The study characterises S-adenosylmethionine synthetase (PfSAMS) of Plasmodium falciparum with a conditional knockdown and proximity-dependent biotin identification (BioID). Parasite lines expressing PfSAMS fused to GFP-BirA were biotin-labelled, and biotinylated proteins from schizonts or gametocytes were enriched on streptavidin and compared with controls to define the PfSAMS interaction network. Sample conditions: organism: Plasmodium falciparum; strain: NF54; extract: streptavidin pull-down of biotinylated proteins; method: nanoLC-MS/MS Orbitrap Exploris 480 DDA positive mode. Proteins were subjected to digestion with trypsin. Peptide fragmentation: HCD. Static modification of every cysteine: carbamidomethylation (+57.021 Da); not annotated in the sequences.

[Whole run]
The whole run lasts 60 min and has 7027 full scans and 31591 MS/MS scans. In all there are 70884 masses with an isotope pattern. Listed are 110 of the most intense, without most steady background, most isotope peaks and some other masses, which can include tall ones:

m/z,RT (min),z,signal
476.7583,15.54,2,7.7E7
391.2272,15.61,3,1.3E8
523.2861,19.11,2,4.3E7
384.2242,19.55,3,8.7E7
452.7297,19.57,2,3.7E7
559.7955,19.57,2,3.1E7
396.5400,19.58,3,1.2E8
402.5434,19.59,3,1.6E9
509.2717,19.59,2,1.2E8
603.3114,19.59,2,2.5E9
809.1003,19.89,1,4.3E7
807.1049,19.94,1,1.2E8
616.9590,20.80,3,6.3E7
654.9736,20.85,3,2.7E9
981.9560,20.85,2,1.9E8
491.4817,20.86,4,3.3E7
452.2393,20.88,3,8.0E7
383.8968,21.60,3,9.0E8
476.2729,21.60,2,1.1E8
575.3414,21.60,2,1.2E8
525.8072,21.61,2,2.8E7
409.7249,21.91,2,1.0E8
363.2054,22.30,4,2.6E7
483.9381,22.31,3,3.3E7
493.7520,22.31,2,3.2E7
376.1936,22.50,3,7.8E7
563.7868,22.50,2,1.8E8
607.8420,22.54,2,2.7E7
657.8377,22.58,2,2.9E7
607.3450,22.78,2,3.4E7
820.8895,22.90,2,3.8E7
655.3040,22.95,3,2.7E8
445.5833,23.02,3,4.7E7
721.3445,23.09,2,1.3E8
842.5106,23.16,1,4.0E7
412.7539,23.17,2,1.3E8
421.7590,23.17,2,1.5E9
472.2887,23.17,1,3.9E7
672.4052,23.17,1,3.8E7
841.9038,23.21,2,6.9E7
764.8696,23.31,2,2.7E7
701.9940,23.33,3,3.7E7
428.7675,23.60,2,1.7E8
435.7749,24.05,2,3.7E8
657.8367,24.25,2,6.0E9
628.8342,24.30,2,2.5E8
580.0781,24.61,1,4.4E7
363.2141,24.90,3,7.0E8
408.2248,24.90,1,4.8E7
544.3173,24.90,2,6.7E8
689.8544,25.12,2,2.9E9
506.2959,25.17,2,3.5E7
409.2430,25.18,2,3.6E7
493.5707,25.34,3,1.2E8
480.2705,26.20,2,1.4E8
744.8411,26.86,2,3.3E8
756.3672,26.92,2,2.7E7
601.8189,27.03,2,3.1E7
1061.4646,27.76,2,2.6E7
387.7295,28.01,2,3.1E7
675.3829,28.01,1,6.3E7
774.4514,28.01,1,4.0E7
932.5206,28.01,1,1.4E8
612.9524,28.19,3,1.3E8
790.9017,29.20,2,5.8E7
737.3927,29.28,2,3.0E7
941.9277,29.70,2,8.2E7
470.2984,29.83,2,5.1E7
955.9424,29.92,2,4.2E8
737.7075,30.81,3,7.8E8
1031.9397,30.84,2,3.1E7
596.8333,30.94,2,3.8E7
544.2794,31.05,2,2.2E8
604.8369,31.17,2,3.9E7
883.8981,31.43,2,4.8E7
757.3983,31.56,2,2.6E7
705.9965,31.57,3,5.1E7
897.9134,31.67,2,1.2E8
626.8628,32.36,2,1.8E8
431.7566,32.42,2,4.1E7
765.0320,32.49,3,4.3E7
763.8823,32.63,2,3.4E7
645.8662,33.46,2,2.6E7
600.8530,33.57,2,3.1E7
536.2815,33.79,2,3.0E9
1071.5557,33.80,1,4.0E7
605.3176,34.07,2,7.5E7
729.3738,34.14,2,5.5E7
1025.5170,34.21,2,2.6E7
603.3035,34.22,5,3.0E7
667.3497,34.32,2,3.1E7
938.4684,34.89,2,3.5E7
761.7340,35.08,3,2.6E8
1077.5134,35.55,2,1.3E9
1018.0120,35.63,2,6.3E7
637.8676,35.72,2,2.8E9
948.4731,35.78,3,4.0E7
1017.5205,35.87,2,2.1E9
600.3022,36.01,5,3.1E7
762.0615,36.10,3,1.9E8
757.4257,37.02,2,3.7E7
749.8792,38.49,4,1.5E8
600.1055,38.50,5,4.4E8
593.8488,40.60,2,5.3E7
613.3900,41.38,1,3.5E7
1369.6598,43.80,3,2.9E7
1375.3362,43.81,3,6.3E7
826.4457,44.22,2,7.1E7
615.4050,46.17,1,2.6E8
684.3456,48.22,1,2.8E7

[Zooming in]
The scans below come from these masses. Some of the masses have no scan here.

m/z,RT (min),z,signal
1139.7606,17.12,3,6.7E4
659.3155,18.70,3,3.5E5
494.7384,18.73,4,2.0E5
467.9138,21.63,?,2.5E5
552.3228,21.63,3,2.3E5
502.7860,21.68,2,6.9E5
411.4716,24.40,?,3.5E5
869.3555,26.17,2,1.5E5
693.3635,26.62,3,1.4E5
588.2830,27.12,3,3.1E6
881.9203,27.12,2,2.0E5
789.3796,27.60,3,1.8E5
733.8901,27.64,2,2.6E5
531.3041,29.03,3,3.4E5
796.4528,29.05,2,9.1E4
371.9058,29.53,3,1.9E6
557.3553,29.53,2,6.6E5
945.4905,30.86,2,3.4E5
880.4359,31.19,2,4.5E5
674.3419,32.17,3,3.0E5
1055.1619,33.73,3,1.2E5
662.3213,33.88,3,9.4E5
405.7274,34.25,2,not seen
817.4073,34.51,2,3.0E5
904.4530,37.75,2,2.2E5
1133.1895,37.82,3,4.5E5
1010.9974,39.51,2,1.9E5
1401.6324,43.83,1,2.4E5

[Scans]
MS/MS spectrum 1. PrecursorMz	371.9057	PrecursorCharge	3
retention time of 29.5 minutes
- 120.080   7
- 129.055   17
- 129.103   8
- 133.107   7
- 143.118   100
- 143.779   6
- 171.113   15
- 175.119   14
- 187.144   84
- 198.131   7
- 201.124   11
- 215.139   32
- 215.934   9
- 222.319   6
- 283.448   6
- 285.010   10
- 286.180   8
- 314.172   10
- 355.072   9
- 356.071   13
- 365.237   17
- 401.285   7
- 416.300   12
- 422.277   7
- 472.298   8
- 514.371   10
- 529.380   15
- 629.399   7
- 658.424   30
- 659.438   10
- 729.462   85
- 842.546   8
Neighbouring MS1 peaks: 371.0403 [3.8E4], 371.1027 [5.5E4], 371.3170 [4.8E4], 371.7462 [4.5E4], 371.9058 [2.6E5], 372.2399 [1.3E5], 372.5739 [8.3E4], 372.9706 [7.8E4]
Proposed sequence: AVTLAEIIKR
Certainty: 0.99
Ions assigned:
- 120.080   7 unassigned
- 129.055   17 unassigned
- 129.103   8 unassigned
- 133.107   7 unassigned
- 143.118   100 a2
- 143.779   6 unassigned
- 171.113   15 b2
- 175.119   14 y1
- 187.144   84 internal TL-28
- 198.131   7 unassigned
- 201.124   11 internal VT
- 215.139   32 internal TL
- 215.934   9 unassigned
- 222.319   6 unassigned
- 283.448   6 unassigned
- 285.010   10 unassigned
- 286.180   8 unassigned
- 314.172   10 internal LAE
- 355.072   9 unassigned
- 356.071   13 unassigned
- 365.237   17 y6^2+
- 401.285   7 unassigned
- 416.300   12 y3
- 422.277   7 unassigned
- 472.298   8 y8^2+
- 514.371   10 unassigned
- 529.380   15 y4
- 629.399   7 unassigned
- 658.424   30 y5
- 659.438   10 unassigned
- 729.462   85 y6
- 842.546   8 y7

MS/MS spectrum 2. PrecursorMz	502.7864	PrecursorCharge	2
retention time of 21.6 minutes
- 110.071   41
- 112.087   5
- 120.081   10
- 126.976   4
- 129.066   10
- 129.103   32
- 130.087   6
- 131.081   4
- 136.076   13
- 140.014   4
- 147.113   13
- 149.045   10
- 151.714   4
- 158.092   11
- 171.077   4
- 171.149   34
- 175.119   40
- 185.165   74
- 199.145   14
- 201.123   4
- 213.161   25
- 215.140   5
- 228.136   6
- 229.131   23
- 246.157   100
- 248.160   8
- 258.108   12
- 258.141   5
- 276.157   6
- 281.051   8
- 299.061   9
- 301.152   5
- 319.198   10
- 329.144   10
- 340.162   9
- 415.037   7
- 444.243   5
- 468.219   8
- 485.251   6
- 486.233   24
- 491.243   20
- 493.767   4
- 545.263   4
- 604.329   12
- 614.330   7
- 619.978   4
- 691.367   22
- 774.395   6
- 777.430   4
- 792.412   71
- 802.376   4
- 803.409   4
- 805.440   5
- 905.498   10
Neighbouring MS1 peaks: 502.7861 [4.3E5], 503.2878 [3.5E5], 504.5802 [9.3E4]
Proposed sequence: VLTSLGDATK
Certainty: 0.99
Ions assigned:
- 110.071   41 unassigned
- 112.087   5 unassigned
- 120.081   10 unassigned
- 126.976   4 unassigned
- 129.066   10 unassigned
- 129.103   32 y1-18
- 130.087   6 y1-17
- 131.081   4 unassigned
- 136.076   13 unassigned
- 140.014   4 unassigned
- 147.113   13 y1
- 149.045   10 unassigned
- 151.714   4 unassigned
- 158.092   11 unassigned
- 171.077   4 unassigned
- 171.149   34 unassigned
- 175.119   40 unassigned
- 185.165   74 a2
- 199.145   14 unassigned
- 201.123   4 unassigned
- 213.161   25 b2
- 215.140   5 unassigned
- 228.136   6 unassigned
- 229.131   23 unassigned
- 246.157   100 unassigned
- 248.160   8 y2
- 258.108   12 unassigned
- 258.141   5 unassigned
- 276.157   6 unassigned
- 281.051   8 unassigned
- 299.061   9 unassigned
- 301.152   5 unassigned
- 319.198   10 y3
- 329.144   10 unassigned
- 340.162   9 unassigned
- 415.037   7 unassigned
- 444.243   5 y9-18^2+
- 468.219   8 unassigned
- 485.251   6 unassigned
- 486.233   24 unassigned
- 491.243   20 y5
- 493.767   4 unassigned
- 545.263   4 unassigned
- 604.329   12 y6
- 614.330   7 unassigned
- 619.978   4 unassigned
- 691.367   22 y7
- 774.395   6 y8-18
- 777.430   4 unassigned
- 792.412   71 y8
- 802.376   4 unassigned
- 803.409   4 unassigned
- 805.440   5 unassigned
- 905.498   10 y9

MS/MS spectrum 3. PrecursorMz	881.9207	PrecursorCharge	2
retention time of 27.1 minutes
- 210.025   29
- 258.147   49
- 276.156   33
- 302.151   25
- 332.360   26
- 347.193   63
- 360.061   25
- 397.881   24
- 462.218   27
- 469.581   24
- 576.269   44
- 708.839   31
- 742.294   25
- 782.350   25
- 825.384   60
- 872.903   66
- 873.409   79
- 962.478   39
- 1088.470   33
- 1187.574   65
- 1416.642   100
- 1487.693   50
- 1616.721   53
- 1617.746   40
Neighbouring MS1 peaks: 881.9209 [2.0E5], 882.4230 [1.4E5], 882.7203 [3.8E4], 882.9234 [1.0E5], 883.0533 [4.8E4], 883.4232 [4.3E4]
Proposed sequence: LSQDEIDRMVNDAEK
Certainty: 0.99
Ions assigned:
- 210.025   29 unassigned
- 258.147   49 y2-18
- 276.156   33 y2
- 302.151   25 unassigned
- 332.360   26 unassigned
- 347.193   63 y3
- 360.061   25 unassigned
- 397.881   24 unassigned
- 462.218   27 y4
- 469.581   24 unassigned
- 576.269   44 y5
- 708.839   31 b12^2+
- 742.294   25 unassigned
- 782.350   25 unassigned
- 825.384   60 y14^2+
- 872.903   66 parent-18^2+
- 873.409   79 parent-17^2+
- 962.478   39 y8
- 1088.470   33 unassigned
- 1187.574   65 b10
- 1416.642   100 b12
- 1487.693   50 b13
- 1616.721   53 b14
- 1617.746   40 unassigned

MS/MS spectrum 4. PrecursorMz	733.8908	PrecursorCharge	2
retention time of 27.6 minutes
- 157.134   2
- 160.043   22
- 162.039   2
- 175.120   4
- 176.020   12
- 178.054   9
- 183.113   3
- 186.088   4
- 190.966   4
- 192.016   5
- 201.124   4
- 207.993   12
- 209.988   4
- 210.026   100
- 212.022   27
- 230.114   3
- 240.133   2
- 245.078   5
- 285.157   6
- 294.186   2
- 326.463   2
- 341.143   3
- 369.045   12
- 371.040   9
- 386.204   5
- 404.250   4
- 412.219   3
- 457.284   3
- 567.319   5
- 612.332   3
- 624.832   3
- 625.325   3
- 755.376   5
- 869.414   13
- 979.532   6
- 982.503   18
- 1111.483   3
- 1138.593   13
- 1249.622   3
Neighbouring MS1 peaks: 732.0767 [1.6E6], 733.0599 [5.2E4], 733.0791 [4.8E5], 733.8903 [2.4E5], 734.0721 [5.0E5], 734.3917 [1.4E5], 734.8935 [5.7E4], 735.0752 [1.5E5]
Proposed sequence: VTQGVINGMYSGIK
Certainty: 0.99
Ions assigned:
- 157.134   2 unassigned
- 160.043   22 unassigned
- 162.039   2 unassigned
- 175.120   4 unassigned
- 176.020   12 unassigned
- 178.054   9 unassigned
- 183.113   3 b2-18
- 186.088   4 unassigned
- 190.966   4 unassigned
- 192.016   5 unassigned
- 201.124   4 b2
- 207.993   12 unassigned
- 209.988   4 unassigned
- 210.026   100 unassigned
- 212.022   27 unassigned
- 230.114   3 unassigned
- 240.133   2 unassigned
- 245.078   5 unassigned
- 285.157   6 internal QGV
- 294.186   2 unassigned
- 326.463   2 unassigned
- 341.143   3 unassigned
- 369.045   12 unassigned
- 371.040   9 unassigned
- 386.204   5 b4
- 404.250   4 y4
- 412.219   3 unassigned
- 457.284   3 unassigned
- 567.319   5 y5
- 612.332   3 unassigned
- 624.832   3 unassigned
- 625.325   3 unassigned
- 755.376   5 y7
- 869.414   13 y8
- 979.532   6 unassigned
- 982.503   18 y9
- 1111.483   3 unassigned
- 1138.593   13 y11
- 1249.622   3 y12-17

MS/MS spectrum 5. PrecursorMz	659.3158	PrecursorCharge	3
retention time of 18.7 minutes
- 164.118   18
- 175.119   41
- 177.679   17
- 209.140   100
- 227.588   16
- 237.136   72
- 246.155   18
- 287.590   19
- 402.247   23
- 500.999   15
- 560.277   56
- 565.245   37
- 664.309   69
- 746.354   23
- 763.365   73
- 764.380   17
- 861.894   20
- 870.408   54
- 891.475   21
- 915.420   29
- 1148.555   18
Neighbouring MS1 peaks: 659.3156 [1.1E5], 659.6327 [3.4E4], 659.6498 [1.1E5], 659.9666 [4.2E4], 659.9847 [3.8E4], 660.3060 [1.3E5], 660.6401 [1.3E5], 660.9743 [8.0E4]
Proposed sequence: HVTFDNNQEKVVECTR
Certainty: 0.99
Ions assigned:
- 164.118   18 unassigned
- 175.119   41 y1
- 177.679   17 unassigned
- 209.140   100 a2
- 227.588   16 unassigned
- 237.136   72 b2
- 246.155   18 unassigned
- 287.590   19 unassigned
- 402.247   23 unassigned
- 500.999   15 unassigned
- 560.277   56 unassigned
- 565.245   37 y4
- 664.309   69 y5
- 746.354   23 y12^2+
- 763.365   73 unassigned
- 764.380   17 unassigned
- 861.894   20 y14-17^2+
- 870.408   54 y14^2+
- 891.475   21 y7
- 915.420   29 unassigned
- 1148.555   18 unassigned

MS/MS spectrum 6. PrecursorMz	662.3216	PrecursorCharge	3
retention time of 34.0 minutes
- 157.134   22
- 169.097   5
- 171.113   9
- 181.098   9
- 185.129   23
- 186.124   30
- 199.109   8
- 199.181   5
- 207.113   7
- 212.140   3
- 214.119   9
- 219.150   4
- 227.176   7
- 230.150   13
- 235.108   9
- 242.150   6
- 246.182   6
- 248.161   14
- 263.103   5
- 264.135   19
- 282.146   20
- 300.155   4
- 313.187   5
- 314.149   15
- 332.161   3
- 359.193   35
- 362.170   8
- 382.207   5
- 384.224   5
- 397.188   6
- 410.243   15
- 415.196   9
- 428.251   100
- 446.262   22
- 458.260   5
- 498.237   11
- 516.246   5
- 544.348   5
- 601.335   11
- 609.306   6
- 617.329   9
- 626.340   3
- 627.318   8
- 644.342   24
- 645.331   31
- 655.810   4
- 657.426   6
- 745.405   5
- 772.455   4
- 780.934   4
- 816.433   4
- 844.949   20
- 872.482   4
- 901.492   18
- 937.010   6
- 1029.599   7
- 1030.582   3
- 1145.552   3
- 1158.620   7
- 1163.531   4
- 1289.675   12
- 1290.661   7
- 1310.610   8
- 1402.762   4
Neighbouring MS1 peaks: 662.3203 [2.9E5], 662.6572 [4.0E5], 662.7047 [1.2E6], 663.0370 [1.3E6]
Proposed sequence: NVVDFVFDDDNKVCGIK selected as M+1
Certainty: 0.45
Ions assigned:
- 157.134   22 unassigned
- 169.097   5 unassigned
- 171.113   9 unassigned
- 181.098   9 unassigned
- 185.129   23 unassigned
- 186.124   30 a2
- 199.109   8 unassigned
- 199.181   5 unassigned
- 207.113   7 unassigned
- 212.140   3 unassigned
- 214.119   9 b2
- 219.150   4 unassigned
- 227.176   7 unassigned
- 230.150   13 unassigned
- 235.108   9 unassigned
- 242.150   6 unassigned
- 246.182   6 unassigned
- 248.161   14 unassigned
- 263.103   5 unassigned
- 264.135   19 unassigned
- 282.146   20 unassigned
- 300.155   4 unassigned
- 313.187   5 b3
- 314.149   15 unassigned
- 332.161   3 unassigned
- 359.193   35 unassigned
- 362.170   8 unassigned
- 382.207   5 unassigned
- 384.224   5 unassigned
- 397.188   6 unassigned
- 410.243   15 unassigned
- 415.196   9 unassigned
- 428.251   100 unassigned
- 446.262   22 unassigned
- 458.260   5 unassigned
- 498.237   11 unassigned
- 516.246   5 y9-17^2+
- 544.348   5 unassigned
- 601.335   11 unassigned
- 609.306   6 unassigned
- 617.329   9 unassigned
- 626.340   3 unassigned
- 627.318   8 unassigned
- 644.342   24 unassigned
- 645.331   31 unassigned
- 655.810   4 y11^2+
- 657.426   6 unassigned
- 745.405   5 unassigned
- 772.455   4 unassigned
- 780.934   4 unassigned
- 816.433   4 unassigned
- 844.949   20 unassigned
- 872.482   4 unassigned
- 901.492   18 unassigned
- 937.010   6 unassigned
- 1029.599   7 unassigned
- 1030.582   3 unassigned
- 1145.552   3 unassigned
- 1158.620   7 unassigned
- 1163.531   4 y10
- 1289.675   12 unassigned
- 1290.661   7 unassigned
- 1310.610   8 y11
- 1402.762   4 unassigned

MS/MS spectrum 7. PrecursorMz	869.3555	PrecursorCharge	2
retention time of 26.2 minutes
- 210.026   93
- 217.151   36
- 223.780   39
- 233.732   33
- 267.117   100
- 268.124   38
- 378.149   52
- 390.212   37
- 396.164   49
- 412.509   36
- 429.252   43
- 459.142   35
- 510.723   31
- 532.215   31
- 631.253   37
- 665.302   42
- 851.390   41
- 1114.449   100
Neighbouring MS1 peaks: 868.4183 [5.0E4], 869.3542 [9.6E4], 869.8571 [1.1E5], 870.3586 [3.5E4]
Proposed sequence: MYTVEYAMEDDNEK
Certainty: 0.60
Ions assigned:
- 210.026   93 unassigned
- 217.151   36 unassigned
- 223.780   39 unassigned
- 233.732   33 unassigned
- 267.117   100 a2
- 268.124   38 unassigned
- 378.149   52 b3-18
- 390.212   37 unassigned
- 396.164   49 b3
- 412.509   36 unassigned
- 429.252   43 unassigned
- 459.142   35 unassigned
- 510.723   31 unassigned
- 532.215   31 unassigned
- 631.253   37 unassigned
- 665.302   42 unassigned
- 851.390   41 unassigned
- 1114.449   100 y9

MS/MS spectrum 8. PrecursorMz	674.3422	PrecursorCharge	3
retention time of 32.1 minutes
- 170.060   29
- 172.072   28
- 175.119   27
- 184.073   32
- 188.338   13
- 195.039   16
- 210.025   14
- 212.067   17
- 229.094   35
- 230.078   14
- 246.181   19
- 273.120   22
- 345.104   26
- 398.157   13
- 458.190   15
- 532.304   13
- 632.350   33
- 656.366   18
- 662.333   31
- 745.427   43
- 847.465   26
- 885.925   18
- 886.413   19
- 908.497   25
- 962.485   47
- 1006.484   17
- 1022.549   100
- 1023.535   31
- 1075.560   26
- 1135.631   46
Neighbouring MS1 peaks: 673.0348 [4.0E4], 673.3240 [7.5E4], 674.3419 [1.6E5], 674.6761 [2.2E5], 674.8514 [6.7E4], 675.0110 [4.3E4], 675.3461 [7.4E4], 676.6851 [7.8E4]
Proposed sequence: NNSLNDDIINYINNTKR
Certainty: 0.90
Ions assigned:
- 170.060   29 unassigned
- 172.072   28 unassigned
- 175.119   27 y1
- 184.073   32 unassigned
- 188.338   13 unassigned
- 195.039   16 unassigned
- 210.025   14 unassigned
- 212.067   17 b2-17
- 229.094   35 b2
- 230.078   14 internal ND
- 246.181   19 unassigned
- 273.120   22 unassigned
- 345.104   26 internal NDD
- 398.157   13 unassigned
- 458.190   15 internal LNDD
- 532.304   13 unassigned
- 632.350   33 y5
- 656.366   18 unassigned
- 662.333   31 unassigned
- 745.427   43 y6
- 847.465   26 unassigned
- 885.925   18 unassigned
- 886.413   19 unassigned
- 908.497   25 y7
- 962.485   47 unassigned
- 1006.484   17 unassigned
- 1022.549   100 y8
- 1023.535   31 unassigned
- 1075.560   26 unassigned
- 1135.631   46 y9

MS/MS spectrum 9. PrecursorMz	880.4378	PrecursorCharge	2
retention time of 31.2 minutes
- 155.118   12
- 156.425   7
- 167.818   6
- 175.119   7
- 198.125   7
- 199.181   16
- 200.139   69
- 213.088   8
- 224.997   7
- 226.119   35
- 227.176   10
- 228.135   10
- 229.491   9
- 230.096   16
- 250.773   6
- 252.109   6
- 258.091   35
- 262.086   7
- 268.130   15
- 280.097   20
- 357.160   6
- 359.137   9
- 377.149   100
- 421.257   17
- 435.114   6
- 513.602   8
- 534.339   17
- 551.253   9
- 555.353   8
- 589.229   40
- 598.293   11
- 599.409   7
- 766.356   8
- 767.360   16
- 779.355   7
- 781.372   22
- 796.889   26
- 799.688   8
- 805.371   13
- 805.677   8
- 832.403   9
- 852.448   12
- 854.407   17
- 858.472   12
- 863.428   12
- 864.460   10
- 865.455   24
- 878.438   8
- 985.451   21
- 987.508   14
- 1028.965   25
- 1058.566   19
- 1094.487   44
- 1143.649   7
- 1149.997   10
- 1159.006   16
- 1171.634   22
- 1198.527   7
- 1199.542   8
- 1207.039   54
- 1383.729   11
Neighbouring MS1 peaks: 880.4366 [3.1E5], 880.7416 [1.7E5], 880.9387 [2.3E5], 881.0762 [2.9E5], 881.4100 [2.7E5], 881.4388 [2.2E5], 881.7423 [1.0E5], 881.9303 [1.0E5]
Proposed sequence: LLECTKLEALPDPCT
Certainty: 0.99
Ions assigned:
- 155.118   12 unassigned
- 156.425   7 unassigned
- 167.818   6 unassigned
- 175.119   7 unassigned
- 198.125   7 unassigned
- 199.181   16 a2
- 200.139   69 unassigned
- 213.088   8 unassigned
- 224.997   7 unassigned
- 226.119   35 unassigned
- 227.176   10 b2
- 228.135   10 unassigned
- 229.491   9 unassigned
- 230.096   16 unassigned
- 250.773   6 unassigned
- 252.109   6 unassigned
- 258.091   35 unassigned
- 262.086   7 y2-18
- 268.130   15 unassigned
- 280.097   20 y2
- 357.160   6 unassigned
- 359.137   9 y3-18
- 377.149   100 y3
- 421.257   17 unassigned
- 435.114   6 unassigned
- 513.602   8 unassigned
- 534.339   17 unassigned
- 551.253   9 unassigned
- 555.353   8 unassigned
- 589.229   40 y5
- 598.293   11 unassigned
- 599.409   7 unassigned
- 766.356   8 unassigned
- 767.360   16 y13^2+
- 779.355   7 unassigned
- 781.372   22 unassigned
- 796.889   26 unassigned
- 799.688   8 unassigned
- 805.371   13 unassigned
- 805.677   8 unassigned
- 832.403   9 unassigned
- 852.448   12 unassigned
- 854.407   17 unassigned
- 858.472   12 b7
- 863.428   12 unassigned
- 864.460   10 unassigned
- 865.455   24 unassigned
- 878.438   8 unassigned
- 985.451   21 unassigned
- 987.508   14 b8
- 1028.965   25 unassigned
- 1058.566   19 b9
- 1094.487   44 unassigned
- 1143.649   7 a10
- 1149.997   10 unassigned
- 1159.006   16 unassigned
- 1171.634   22 b10
- 1198.527   7 unassigned
- 1199.542   8 unassigned
- 1207.039   54 unassigned
- 1383.729   11 b12

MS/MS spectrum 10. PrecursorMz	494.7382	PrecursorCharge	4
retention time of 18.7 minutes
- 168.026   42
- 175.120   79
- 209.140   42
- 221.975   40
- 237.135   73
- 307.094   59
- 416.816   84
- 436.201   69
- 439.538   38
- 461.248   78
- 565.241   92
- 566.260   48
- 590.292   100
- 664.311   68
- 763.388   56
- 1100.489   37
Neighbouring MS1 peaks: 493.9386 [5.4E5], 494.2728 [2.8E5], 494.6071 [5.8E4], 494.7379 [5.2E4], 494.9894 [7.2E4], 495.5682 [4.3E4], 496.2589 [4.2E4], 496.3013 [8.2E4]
The same neutral mass as scan 5, in a different charge state and at about the same time. Recurring here: that scan's b2, y1, y4 and y5.
Proposed sequence: HVTFDNNQEKVVECTR
Certainty: 0.90
Ions assigned:
- 168.026   42 unassigned
- 175.120   79 y1
- 209.140   42 a2
- 221.975   40 unassigned
- 237.135   73 b2
- 307.094   59 unassigned
- 416.816   84 unassigned
- 436.201   69 y3
- 439.538   38 unassigned
- 461.248   78 unassigned
- 565.241   92 y4
- 566.260   48 unassigned
- 590.292   100 unassigned
- 664.311   68 y5
- 763.388   56 y6
- 1100.489   37 unassigned

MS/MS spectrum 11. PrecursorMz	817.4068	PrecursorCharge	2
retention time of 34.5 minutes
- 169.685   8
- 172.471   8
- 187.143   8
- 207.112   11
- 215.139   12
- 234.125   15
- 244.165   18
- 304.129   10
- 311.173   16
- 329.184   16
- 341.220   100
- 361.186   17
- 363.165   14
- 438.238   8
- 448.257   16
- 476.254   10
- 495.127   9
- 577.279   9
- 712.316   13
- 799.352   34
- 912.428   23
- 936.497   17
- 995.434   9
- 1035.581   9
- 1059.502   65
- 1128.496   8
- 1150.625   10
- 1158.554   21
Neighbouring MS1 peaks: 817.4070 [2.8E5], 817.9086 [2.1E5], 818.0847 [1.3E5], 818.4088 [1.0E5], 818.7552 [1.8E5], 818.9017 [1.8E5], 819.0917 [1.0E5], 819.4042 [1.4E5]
Proposed sequence: LTNFVFLSCNYQK
Certainty: 0.99
Ions assigned:
- 169.685   8 unassigned
- 172.471   8 unassigned
- 187.143   8 a2
- 207.112   11 unassigned
- 215.139   12 b2
- 234.125   15 unassigned
- 244.165   18 unassigned
- 304.129   10 unassigned
- 311.173   16 b3-18
- 329.184   16 b3
- 341.220   100 unassigned
- 361.186   17 unassigned
- 363.165   14 unassigned
- 438.238   8 y3
- 448.257   16 a4
- 476.254   10 b4
- 495.127   9 unassigned
- 577.279   9 unassigned
- 712.316   13 y5
- 799.352   34 y6
- 912.428   23 y7
- 936.497   17 unassigned
- 995.434   9 unassigned
- 1035.581   9 unassigned
- 1059.502   65 y8
- 1128.496   8 unassigned
- 1150.625   10 unassigned
- 1158.554   21 y9

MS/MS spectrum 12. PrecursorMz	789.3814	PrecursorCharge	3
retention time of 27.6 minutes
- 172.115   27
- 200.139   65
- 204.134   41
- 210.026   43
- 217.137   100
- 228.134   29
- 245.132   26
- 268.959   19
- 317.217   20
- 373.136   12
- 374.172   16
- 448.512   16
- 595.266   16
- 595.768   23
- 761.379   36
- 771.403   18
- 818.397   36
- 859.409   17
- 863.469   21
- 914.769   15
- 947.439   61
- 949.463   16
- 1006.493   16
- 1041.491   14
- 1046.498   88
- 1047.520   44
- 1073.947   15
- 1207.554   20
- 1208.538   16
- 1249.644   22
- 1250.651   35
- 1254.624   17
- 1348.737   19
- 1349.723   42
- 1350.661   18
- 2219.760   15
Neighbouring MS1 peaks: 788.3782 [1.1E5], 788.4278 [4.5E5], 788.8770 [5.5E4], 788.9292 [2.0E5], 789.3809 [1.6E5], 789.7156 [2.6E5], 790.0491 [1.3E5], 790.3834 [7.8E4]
Proposed sequence: MIEQNKDFNSIVEENEEIGK
Certainty: 0.90
Ions assigned:
- 172.115   27 unassigned
- 200.139   65 unassigned
- 204.134   41 y2
- 210.026   43 unassigned
- 217.137   100 a2
- 228.134   29 unassigned
- 245.132   26 b2
- 268.959   19 unassigned
- 317.217   20 y3
- 373.136   12 internal EEN
- 374.172   16 b3
- 448.512   16 unassigned
- 595.266   16 b10-18^2+
- 595.768   23 b10-17^2+
- 761.379   36 unassigned
- 771.403   18 unassigned
- 818.397   36 y7
- 859.409   17 b7
- 863.469   21 unassigned
- 914.769   15 unassigned
- 947.439   61 y8
- 949.463   16 unassigned
- 1006.493   16 unassigned
- 1041.491   14 unassigned
- 1046.498   88 y9
- 1047.520   44 unassigned
- 1073.947   15 unassigned
- 1207.554   20 b10
- 1208.538   16 unassigned
- 1249.644   22 unassigned
- 1250.651   35 unassigned
- 1254.624   17 unassigned
- 1348.737   19 unassigned
- 1349.723   42 unassigned
- 1350.661   18 unassigned
- 2219.760   15 unassigned

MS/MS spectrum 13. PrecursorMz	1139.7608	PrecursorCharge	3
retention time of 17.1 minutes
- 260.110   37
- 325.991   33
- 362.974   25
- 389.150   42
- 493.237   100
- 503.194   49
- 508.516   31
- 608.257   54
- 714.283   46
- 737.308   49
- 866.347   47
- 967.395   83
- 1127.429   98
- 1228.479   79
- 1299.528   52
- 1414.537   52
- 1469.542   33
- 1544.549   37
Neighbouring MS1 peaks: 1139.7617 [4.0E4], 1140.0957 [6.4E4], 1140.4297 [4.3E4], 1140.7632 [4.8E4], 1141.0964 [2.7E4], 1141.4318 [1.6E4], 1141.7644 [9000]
Proposed sequence: CVENPNPTCNENNGGCDADATCTEEDSGSSR
Certainty: 0.90
Ions assigned:
- 260.110   37 b2
- 325.991   33 unassigned
- 362.974   25 unassigned
- 389.150   42 b3
- 493.237   100 y5
- 503.194   49 b4
- 508.516   31 unassigned
- 608.257   54 y6
- 714.283   46 b6
- 737.308   49 y7
- 866.347   47 y8
- 967.395   83 y9
- 1127.429   98 y10
- 1228.479   79 y11
- 1299.528   52 y12
- 1414.537   52 y13
- 1469.542   33 unassigned
- 1544.549   37 unassigned

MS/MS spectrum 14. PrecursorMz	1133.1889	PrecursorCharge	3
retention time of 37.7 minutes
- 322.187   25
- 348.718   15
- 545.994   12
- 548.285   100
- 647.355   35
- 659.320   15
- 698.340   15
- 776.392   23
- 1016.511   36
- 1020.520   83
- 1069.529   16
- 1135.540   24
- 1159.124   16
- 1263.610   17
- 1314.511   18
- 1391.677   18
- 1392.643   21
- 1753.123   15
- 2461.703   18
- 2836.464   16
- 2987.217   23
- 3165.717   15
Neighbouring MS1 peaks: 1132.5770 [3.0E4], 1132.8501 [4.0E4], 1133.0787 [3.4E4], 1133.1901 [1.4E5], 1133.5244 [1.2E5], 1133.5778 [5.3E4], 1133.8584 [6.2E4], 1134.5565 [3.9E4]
Proposed sequence: VFKDVFTNDEVCSDSYVQQDPFEVPEFR selected as M+1
Certainty: 0.85
Ions assigned:
- 322.187   25 y2
- 348.718   15 unassigned
- 545.994   12 unassigned
- 548.285   100 y4
- 647.355   35 y5
- 659.320   15 unassigned
- 698.340   15 unassigned
- 776.392   23 y6
- 1016.511   36 unassigned
- 1020.520   83 y8
- 1069.529   16 unassigned
- 1135.540   24 y9
- 1159.124   16 unassigned
- 1263.610   17 y10
- 1314.511   18 unassigned
- 1391.677   18 y11
- 1392.643   21 unassigned
- 1753.123   15 unassigned
- 2461.703   18 unassigned
- 2836.464   16 unassigned
- 2987.217   23 unassigned
- 3165.717   15 unassigned

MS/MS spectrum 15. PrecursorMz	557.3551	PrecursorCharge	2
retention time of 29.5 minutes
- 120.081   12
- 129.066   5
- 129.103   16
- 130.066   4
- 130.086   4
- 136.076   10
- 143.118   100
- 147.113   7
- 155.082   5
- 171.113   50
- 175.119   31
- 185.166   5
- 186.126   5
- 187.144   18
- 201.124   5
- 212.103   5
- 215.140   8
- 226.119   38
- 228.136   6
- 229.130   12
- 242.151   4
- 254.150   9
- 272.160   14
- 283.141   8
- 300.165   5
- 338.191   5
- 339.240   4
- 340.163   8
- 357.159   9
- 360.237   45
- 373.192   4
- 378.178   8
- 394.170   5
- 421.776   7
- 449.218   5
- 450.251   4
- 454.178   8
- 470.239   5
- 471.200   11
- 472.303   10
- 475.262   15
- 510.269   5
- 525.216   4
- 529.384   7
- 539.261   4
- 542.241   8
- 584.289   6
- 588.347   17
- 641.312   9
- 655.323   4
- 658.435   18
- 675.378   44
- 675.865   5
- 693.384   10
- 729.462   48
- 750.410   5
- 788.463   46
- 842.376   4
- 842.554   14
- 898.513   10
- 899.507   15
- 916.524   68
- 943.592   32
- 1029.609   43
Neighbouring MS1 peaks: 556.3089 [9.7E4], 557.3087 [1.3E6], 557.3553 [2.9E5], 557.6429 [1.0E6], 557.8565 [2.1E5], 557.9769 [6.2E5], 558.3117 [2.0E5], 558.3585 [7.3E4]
Same neutral mass as scan 1, at another charge and at about the same time. The peaks in common include scan 1's b2, y1, y4, y5, y6, y7 and y8^2+.
Proposed sequence: AVTLAEIIKR
Certainty: 0.99
Ions assigned:
- 120.081   12 unassigned
- 129.066   5 unassigned
- 129.103   16 unassigned
- 130.066   4 unassigned
- 130.086   4 unassigned
- 136.076   10 unassigned
- 143.118   100 a2
- 147.113   7 unassigned
- 155.082   5 unassigned
- 171.113   50 b2
- 175.119   31 y1
- 185.166   5 unassigned
- 186.126   5 unassigned
- 187.144   18 unassigned
- 201.124   5 unassigned
- 212.103   5 unassigned
- 215.140   8 unassigned
- 226.119   38 unassigned
- 228.136   6 unassigned
- 229.130   12 unassigned
- 242.151   4 unassigned
- 254.150   9 b3-18
- 272.160   14 b3
- 283.141   8 unassigned
- 300.165   5 unassigned
- 338.191   5 unassigned
- 339.240   4 unassigned
- 340.163   8 unassigned
- 357.159   9 unassigned
- 360.237   45 unassigned
- 373.192   4 unassigned
- 378.178   8 unassigned
- 394.170   5 unassigned
- 421.776   7 y7^2+
- 449.218   5 unassigned
- 450.251   4 unassigned
- 454.178   8 unassigned
- 470.239   5 unassigned
- 471.200   11 unassigned
- 472.303   10 y8^2+
- 475.262   15 unassigned
- 510.269   5 unassigned
- 525.216   4 unassigned
- 529.384   7 y4
- 539.261   4 unassigned
- 542.241   8 unassigned
- 584.289   6 unassigned
- 588.347   17 unassigned
- 641.312   9 unassigned
- 655.323   4 unassigned
- 658.435   18 y5
- 675.378   44 unassigned
- 675.865   5 unassigned
- 693.384   10 unassigned
- 729.462   48 y6
- 750.410   5 unassigned
- 788.463   46 unassigned
- 842.376   4 unassigned
- 842.554   14 y7
- 898.513   10 unassigned
- 899.507   15 unassigned
- 916.524   68 unassigned
- 943.592   32 y8
- 1029.609   43 unassigned

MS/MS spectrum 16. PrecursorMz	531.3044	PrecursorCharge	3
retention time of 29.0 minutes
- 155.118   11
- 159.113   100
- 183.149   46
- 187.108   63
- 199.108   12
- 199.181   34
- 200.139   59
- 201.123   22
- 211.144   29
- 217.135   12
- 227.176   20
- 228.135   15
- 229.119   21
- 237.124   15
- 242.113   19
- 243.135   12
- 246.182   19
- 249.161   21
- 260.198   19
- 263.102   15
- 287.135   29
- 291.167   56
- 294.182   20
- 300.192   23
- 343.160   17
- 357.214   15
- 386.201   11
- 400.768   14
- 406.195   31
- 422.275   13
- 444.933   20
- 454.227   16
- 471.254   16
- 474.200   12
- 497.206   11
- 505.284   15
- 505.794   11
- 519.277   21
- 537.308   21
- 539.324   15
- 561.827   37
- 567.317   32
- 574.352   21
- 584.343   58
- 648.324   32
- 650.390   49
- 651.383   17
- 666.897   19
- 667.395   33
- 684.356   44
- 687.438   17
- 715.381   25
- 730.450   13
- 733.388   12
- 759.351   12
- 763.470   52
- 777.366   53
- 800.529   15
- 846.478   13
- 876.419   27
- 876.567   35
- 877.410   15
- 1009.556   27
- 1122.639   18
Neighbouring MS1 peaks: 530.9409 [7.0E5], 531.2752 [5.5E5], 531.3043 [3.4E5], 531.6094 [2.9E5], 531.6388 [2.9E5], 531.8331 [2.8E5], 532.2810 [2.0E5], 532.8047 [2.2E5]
Proposed sequence: GTTPILSEKIEYIK
Certainty: 0.90
Ions assigned:
- 155.118   11 unassigned
- 159.113   100 unassigned
- 183.149   46 unassigned
- 187.108   63 unassigned
- 199.108   12 unassigned
- 199.181   34 unassigned
- 200.139   59 unassigned
- 201.123   22 unassigned
- 211.144   29 unassigned
- 217.135   12 unassigned
- 227.176   20 unassigned
- 228.135   15 unassigned
- 229.119   21 unassigned
- 237.124   15 unassigned
- 242.113   19 b3-18
- 243.135   12 unassigned
- 246.182   19 unassigned
- 249.161   21 unassigned
- 260.198   19 y2
- 263.102   15 unassigned
- 287.135   29 unassigned
- 291.167   56 unassigned
- 294.182   20 unassigned
- 300.192   23 unassigned
- 343.160   17 unassigned
- 357.214   15 unassigned
- 386.201   11 unassigned
- 400.768   14 unassigned
- 406.195   31 unassigned
- 422.275   13 unassigned
- 444.933   20 y11^3+
- 454.227   16 unassigned
- 471.254   16 unassigned
- 474.200   12 unassigned
- 497.206   11 unassigned
- 505.284   15 y8^2+
- 505.794   11 unassigned
- 519.277   21 unassigned
- 537.308   21 unassigned
- 539.324   15 unassigned
- 561.827   37 y9^2+
- 567.317   32 unassigned
- 574.352   21 unassigned
- 584.343   58 unassigned
- 648.324   32 unassigned
- 650.390   49 unassigned
- 651.383   17 unassigned
- 666.897   19 y11^2+
- 667.395   33 unassigned
- 684.356   44 unassigned
- 687.438   17 unassigned
- 715.381   25 unassigned
- 730.450   13 unassigned
- 733.388   12 unassigned
- 759.351   12 unassigned
- 763.470   52 unassigned
- 777.366   53 unassigned
- 800.529   15 unassigned
- 846.478   13 unassigned
- 876.419   27 unassigned
- 876.567   35 unassigned
- 877.410   15 unassigned
- 1009.556   27 y8
- 1122.639   18 y9
Probable co-eluting peptide: KIDNLMVEELDGSK/3 at m/z 530.94, with y3 291.167, b3 357.214, y4 406.195, y5 519.277, b5 584.343, y6 648.324, b6 715.381, y7 777.366

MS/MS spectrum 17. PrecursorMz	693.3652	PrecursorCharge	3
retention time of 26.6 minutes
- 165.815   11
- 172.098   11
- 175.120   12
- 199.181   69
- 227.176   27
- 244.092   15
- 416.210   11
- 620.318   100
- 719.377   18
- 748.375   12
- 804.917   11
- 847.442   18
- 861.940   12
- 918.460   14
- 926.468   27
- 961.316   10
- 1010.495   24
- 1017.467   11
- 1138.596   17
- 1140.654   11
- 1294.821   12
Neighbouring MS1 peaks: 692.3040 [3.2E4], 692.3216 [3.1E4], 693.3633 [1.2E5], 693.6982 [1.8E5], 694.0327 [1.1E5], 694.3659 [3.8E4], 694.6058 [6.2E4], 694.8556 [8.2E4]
Proposed sequence: IIENIDQNKYQVPSNFR
Certainty: 0.99
Ions assigned:
- 165.815   11 unassigned
- 172.098   11 unassigned
- 175.120   12 y1
- 199.181   69 a2
- 227.176   27 b2
- 244.092   15 internal EN
- 416.210   11 unassigned
- 620.318   100 y5
- 719.377   18 y6
- 748.375   12 y12^2+
- 804.917   11 y13^2+
- 847.442   18 y7
- 861.940   12 y14^2+
- 918.460   14 unassigned
- 926.468   27 y15^2+
- 961.316   10 unassigned
- 1010.495   24 y8
- 1017.467   11 unassigned
- 1138.596   17 y9
- 1140.654   11 unassigned
- 1294.821   12 unassigned

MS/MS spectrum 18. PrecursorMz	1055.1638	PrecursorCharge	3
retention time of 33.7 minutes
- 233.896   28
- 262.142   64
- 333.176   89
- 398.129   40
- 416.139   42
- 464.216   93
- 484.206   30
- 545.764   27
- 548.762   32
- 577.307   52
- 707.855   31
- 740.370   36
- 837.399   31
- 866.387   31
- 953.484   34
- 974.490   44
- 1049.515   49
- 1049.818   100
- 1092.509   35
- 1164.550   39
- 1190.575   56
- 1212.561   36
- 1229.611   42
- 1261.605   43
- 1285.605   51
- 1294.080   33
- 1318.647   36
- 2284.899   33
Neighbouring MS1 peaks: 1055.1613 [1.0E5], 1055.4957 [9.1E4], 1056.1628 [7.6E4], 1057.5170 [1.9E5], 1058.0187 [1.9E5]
Proposed sequence: EDGNILGHK[Biotin]LEYNYNSHNVYIMADK
Certainty: 0.90
Ions assigned:
- 233.896   28 unassigned
- 262.142   64 y2
- 333.176   89 y3
- 398.129   40 b4-18
- 416.139   42 b4
- 464.216   93 y4
- 484.206   30 unassigned
- 545.764   27 y9^2+
- 548.762   32 unassigned
- 577.307   52 y5
- 707.855   31 b11-18^2+
- 740.370   36 y6
- 837.399   31 unassigned
- 866.387   31 y14^2+
- 953.484   34 y8
- 974.490   44 unassigned
- 1049.515   49 unassigned
- 1049.818   100 unassigned
- 1092.509   35 unassigned
- 1164.550   39 y17^2+
- 1190.575   56 b9
- 1212.561   36 b19^2+
- 1229.611   42 unassigned
- 1261.605   43 y19^2+
- 1285.605   51 b20-17^2+
- 1294.080   33 b20^2+
- 1318.647   36 unassigned
- 2284.899   33 unassigned

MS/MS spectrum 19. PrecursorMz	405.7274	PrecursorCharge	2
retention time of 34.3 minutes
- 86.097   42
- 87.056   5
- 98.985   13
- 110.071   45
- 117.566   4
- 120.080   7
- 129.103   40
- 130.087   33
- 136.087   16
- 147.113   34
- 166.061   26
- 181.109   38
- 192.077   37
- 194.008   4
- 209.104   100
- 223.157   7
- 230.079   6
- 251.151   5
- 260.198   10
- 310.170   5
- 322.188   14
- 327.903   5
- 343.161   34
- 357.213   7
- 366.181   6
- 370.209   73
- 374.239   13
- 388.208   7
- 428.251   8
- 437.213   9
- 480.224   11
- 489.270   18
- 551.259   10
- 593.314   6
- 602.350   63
Proposed sequence: AHLDNLK
Certainty: 0.99
Ions assigned:
- 86.097   42 imm(L/I)
- 87.056   5 imm(N)
- 98.985   13 unassigned
- 110.071   45 imm(H)
- 117.566   4 unassigned
- 120.080   7 unassigned
- 129.103   40 y1-18
- 130.087   33 y1-17
- 136.087   16 unassigned
- 147.113   34 y1
- 166.061   26 unassigned
- 181.109   38 a2
- 192.077   37 unassigned
- 194.008   4 unassigned
- 209.104   100 b2
- 223.157   7 internal HL-28
- 230.079   6 internal DN
- 251.151   5 internal HL
- 260.198   10 y2
- 310.170   5 unassigned
- 322.188   14 b3
- 327.903   5 unassigned
- 343.161   34 internal LDN
- 357.213   7 y3-17
- 366.181   6 internal HLD
- 370.209   73 y6^2+
- 374.239   13 y3
- 388.208   7 unassigned
- 428.251   8 unassigned
- 437.213   9 b4
- 480.224   11 internal HLDN
- 489.270   18 y4
- 551.259   10 b5
- 593.314   6 unassigned
- 602.350   63 y5

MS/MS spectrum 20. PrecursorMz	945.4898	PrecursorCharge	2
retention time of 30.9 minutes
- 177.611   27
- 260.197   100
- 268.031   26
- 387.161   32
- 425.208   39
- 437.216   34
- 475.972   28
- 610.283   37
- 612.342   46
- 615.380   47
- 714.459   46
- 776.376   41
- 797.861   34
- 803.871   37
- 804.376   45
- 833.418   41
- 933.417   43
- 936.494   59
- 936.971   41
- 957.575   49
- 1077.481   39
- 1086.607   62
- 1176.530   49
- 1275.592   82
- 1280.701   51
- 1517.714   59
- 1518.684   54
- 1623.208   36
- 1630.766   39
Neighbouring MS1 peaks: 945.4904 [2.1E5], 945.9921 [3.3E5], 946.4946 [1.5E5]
Proposed sequence: [Gln->pyro-Glu]-QIAENAGHEGSVVAGNILK
Certainty: 0.99
Ions assigned:
- 177.611   27 unassigned
- 260.197   100 y2
- 268.031   26 unassigned
- 387.161   32 unassigned
- 425.208   39 b4
- 437.216   34 unassigned
- 475.972   28 unassigned
- 610.283   37 b6
- 612.342   46 y12^2+
- 615.380   47 y6
- 714.459   46 y7
- 776.376   41 unassigned
- 797.861   34 unassigned
- 803.871   37 unassigned
- 804.376   45 b8
- 833.418   41 y17^2+
- 933.417   43 b9
- 936.494   59 parent-18^2+
- 936.971   41 parent-17^2+
- 957.575   49 y10
- 1077.481   39 b11
- 1086.607   62 y11
- 1176.530   49 b12
- 1275.592   82 b13
- 1280.701   51 y13
- 1517.714   59 b16
- 1518.684   54 unassigned
- 1623.208   36 unassigned
- 1630.766   39 b17

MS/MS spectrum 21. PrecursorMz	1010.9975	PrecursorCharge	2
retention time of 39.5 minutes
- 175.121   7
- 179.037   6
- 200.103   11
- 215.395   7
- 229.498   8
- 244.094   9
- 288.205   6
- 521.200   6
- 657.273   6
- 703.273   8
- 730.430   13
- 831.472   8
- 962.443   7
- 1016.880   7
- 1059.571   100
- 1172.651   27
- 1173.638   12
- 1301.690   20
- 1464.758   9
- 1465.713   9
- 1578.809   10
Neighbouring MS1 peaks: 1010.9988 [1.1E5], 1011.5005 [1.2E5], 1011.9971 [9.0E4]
Proposed sequence: AQNENYELPMTPITMLR
Certainty: 0.99
Ions assigned:
- 175.121   7 y1
- 179.037   6 unassigned
- 200.103   11 b2
- 215.395   7 unassigned
- 229.498   8 unassigned
- 244.094   9 internal NE
- 288.205   6 y2
- 521.200   6 internal NENY
- 657.273   6 unassigned
- 703.273   8 b6-17
- 730.430   13 y6
- 831.472   8 y7
- 962.443   7 unassigned
- 1016.880   7 unassigned
- 1059.571   100 y9
- 1172.651   27 y10
- 1173.638   12 unassigned
- 1301.690   20 y11
- 1464.758   9 y12
- 1465.713   9 unassigned
- 1578.809   10 y13

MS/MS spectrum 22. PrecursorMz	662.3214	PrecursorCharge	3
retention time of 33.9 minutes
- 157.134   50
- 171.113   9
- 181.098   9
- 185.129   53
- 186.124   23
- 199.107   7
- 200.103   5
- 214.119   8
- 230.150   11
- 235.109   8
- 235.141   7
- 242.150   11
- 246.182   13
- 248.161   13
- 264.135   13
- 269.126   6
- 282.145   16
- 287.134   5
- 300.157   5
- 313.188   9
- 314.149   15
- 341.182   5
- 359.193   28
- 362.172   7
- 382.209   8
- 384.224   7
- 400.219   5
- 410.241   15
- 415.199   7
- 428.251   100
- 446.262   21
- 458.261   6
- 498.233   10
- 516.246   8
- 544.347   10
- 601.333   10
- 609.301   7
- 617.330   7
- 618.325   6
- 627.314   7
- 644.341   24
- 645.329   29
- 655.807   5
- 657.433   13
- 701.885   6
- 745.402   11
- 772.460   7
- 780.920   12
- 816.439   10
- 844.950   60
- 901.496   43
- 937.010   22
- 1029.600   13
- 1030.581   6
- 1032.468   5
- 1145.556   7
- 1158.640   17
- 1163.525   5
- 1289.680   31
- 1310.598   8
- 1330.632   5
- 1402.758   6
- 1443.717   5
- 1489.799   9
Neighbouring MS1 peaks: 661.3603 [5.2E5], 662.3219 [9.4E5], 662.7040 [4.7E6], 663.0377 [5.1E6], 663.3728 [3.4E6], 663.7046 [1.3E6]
Proposed sequence: NVVDFVFDDDNKVCGIK selected as M+1
Certainty: 0.40
Ions assigned:
- 157.134   50 unassigned
- 171.113   9 unassigned
- 181.098   9 unassigned
- 185.129   53 unassigned
- 186.124   23 a2
- 199.107   7 unassigned
- 200.103   5 unassigned
- 214.119   8 b2
- 230.150   11 unassigned
- 235.109   8 unassigned
- 235.141   7 unassigned
- 242.150   11 unassigned
- 246.182   13 unassigned
- 248.161   13 unassigned
- 264.135   13 unassigned
- 269.126   6 unassigned
- 282.145   16 unassigned
- 287.134   5 unassigned
- 300.157   5 unassigned
- 313.188   9 b3
- 314.149   15 unassigned
- 341.182   5 unassigned
- 359.193   28 unassigned
- 362.172   7 unassigned
- 382.209   8 unassigned
- 384.224   7 unassigned
- 400.219   5 unassigned
- 410.241   15 unassigned
- 415.199   7 unassigned
- 428.251   100 unassigned
- 446.262   21 unassigned
- 458.261   6 unassigned
- 498.233   10 unassigned
- 516.246   8 y9-17^2+
- 544.347   10 unassigned
- 601.333   10 unassigned
- 609.301   7 unassigned
- 617.330   7 unassigned
- 618.325   6 unassigned
- 627.314   7 unassigned
- 644.341   24 unassigned
- 645.329   29 unassigned
- 655.807   5 y11^2+
- 657.433   13 unassigned
- 701.885   6 unassigned
- 745.402   11 unassigned
- 772.460   7 unassigned
- 780.920   12 unassigned
- 816.439   10 unassigned
- 844.950   60 unassigned
- 901.496   43 unassigned
- 937.010   22 unassigned
- 1029.600   13 unassigned
- 1030.581   6 unassigned
- 1032.468   5 unassigned
- 1145.556   7 unassigned
- 1158.640   17 unassigned
- 1163.525   5 unassigned
- 1289.680   31 unassigned
- 1310.598   8 y11
- 1330.632   5 unassigned
- 1402.758   6 unassigned
- 1443.717   5 unassigned
- 1489.799   9 unassigned

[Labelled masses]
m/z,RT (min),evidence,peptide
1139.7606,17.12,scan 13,CVENPNPTCNENNGGCDADATCTEEDSGSSR
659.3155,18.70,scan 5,HVTFDNNQEKVVECTR
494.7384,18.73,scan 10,HVTFDNNQEKVVECTR
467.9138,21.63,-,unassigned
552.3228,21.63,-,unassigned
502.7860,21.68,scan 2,VLTSLGDATK
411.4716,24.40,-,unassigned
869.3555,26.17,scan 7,MYTVEYAMEDDNEK (uncertain)
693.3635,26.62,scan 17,IIENIDQNKYQVPSNFR
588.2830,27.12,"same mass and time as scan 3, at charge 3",LSQDEIDRMVNDAEK
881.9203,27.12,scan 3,LSQDEIDRMVNDAEK
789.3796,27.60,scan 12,MIEQNKDFNSIVEENEEIGK
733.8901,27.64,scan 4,VTQGVINGMYSGIK
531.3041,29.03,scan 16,GTTPILSEKIEYIK
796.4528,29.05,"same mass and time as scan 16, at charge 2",GTTPILSEKIEYIK
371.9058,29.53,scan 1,AVTLAEIIKR
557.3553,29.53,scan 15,AVTLAEIIKR
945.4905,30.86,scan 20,[Gln->pyro-Glu]-QIAENAGHEGSVVAGNILK
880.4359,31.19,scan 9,LLECTKLEALPDPCT
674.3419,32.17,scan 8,NNSLNDDIINYINNTKR
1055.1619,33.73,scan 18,EDGNILGHK[Biotin]LEYNYNSHNVYIMADK
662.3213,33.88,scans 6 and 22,NVVDFVFDDDNKVCGIK selected as M+1 (only a guess)
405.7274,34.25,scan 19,AHLDNLK
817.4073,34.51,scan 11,LTNFVFLSCNYQK
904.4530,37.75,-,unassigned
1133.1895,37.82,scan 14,VFKDVFTNDEVCSDSYVQQDPFEVPEFR selected as M+1
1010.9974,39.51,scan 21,AQNENYELPMTPITMLR
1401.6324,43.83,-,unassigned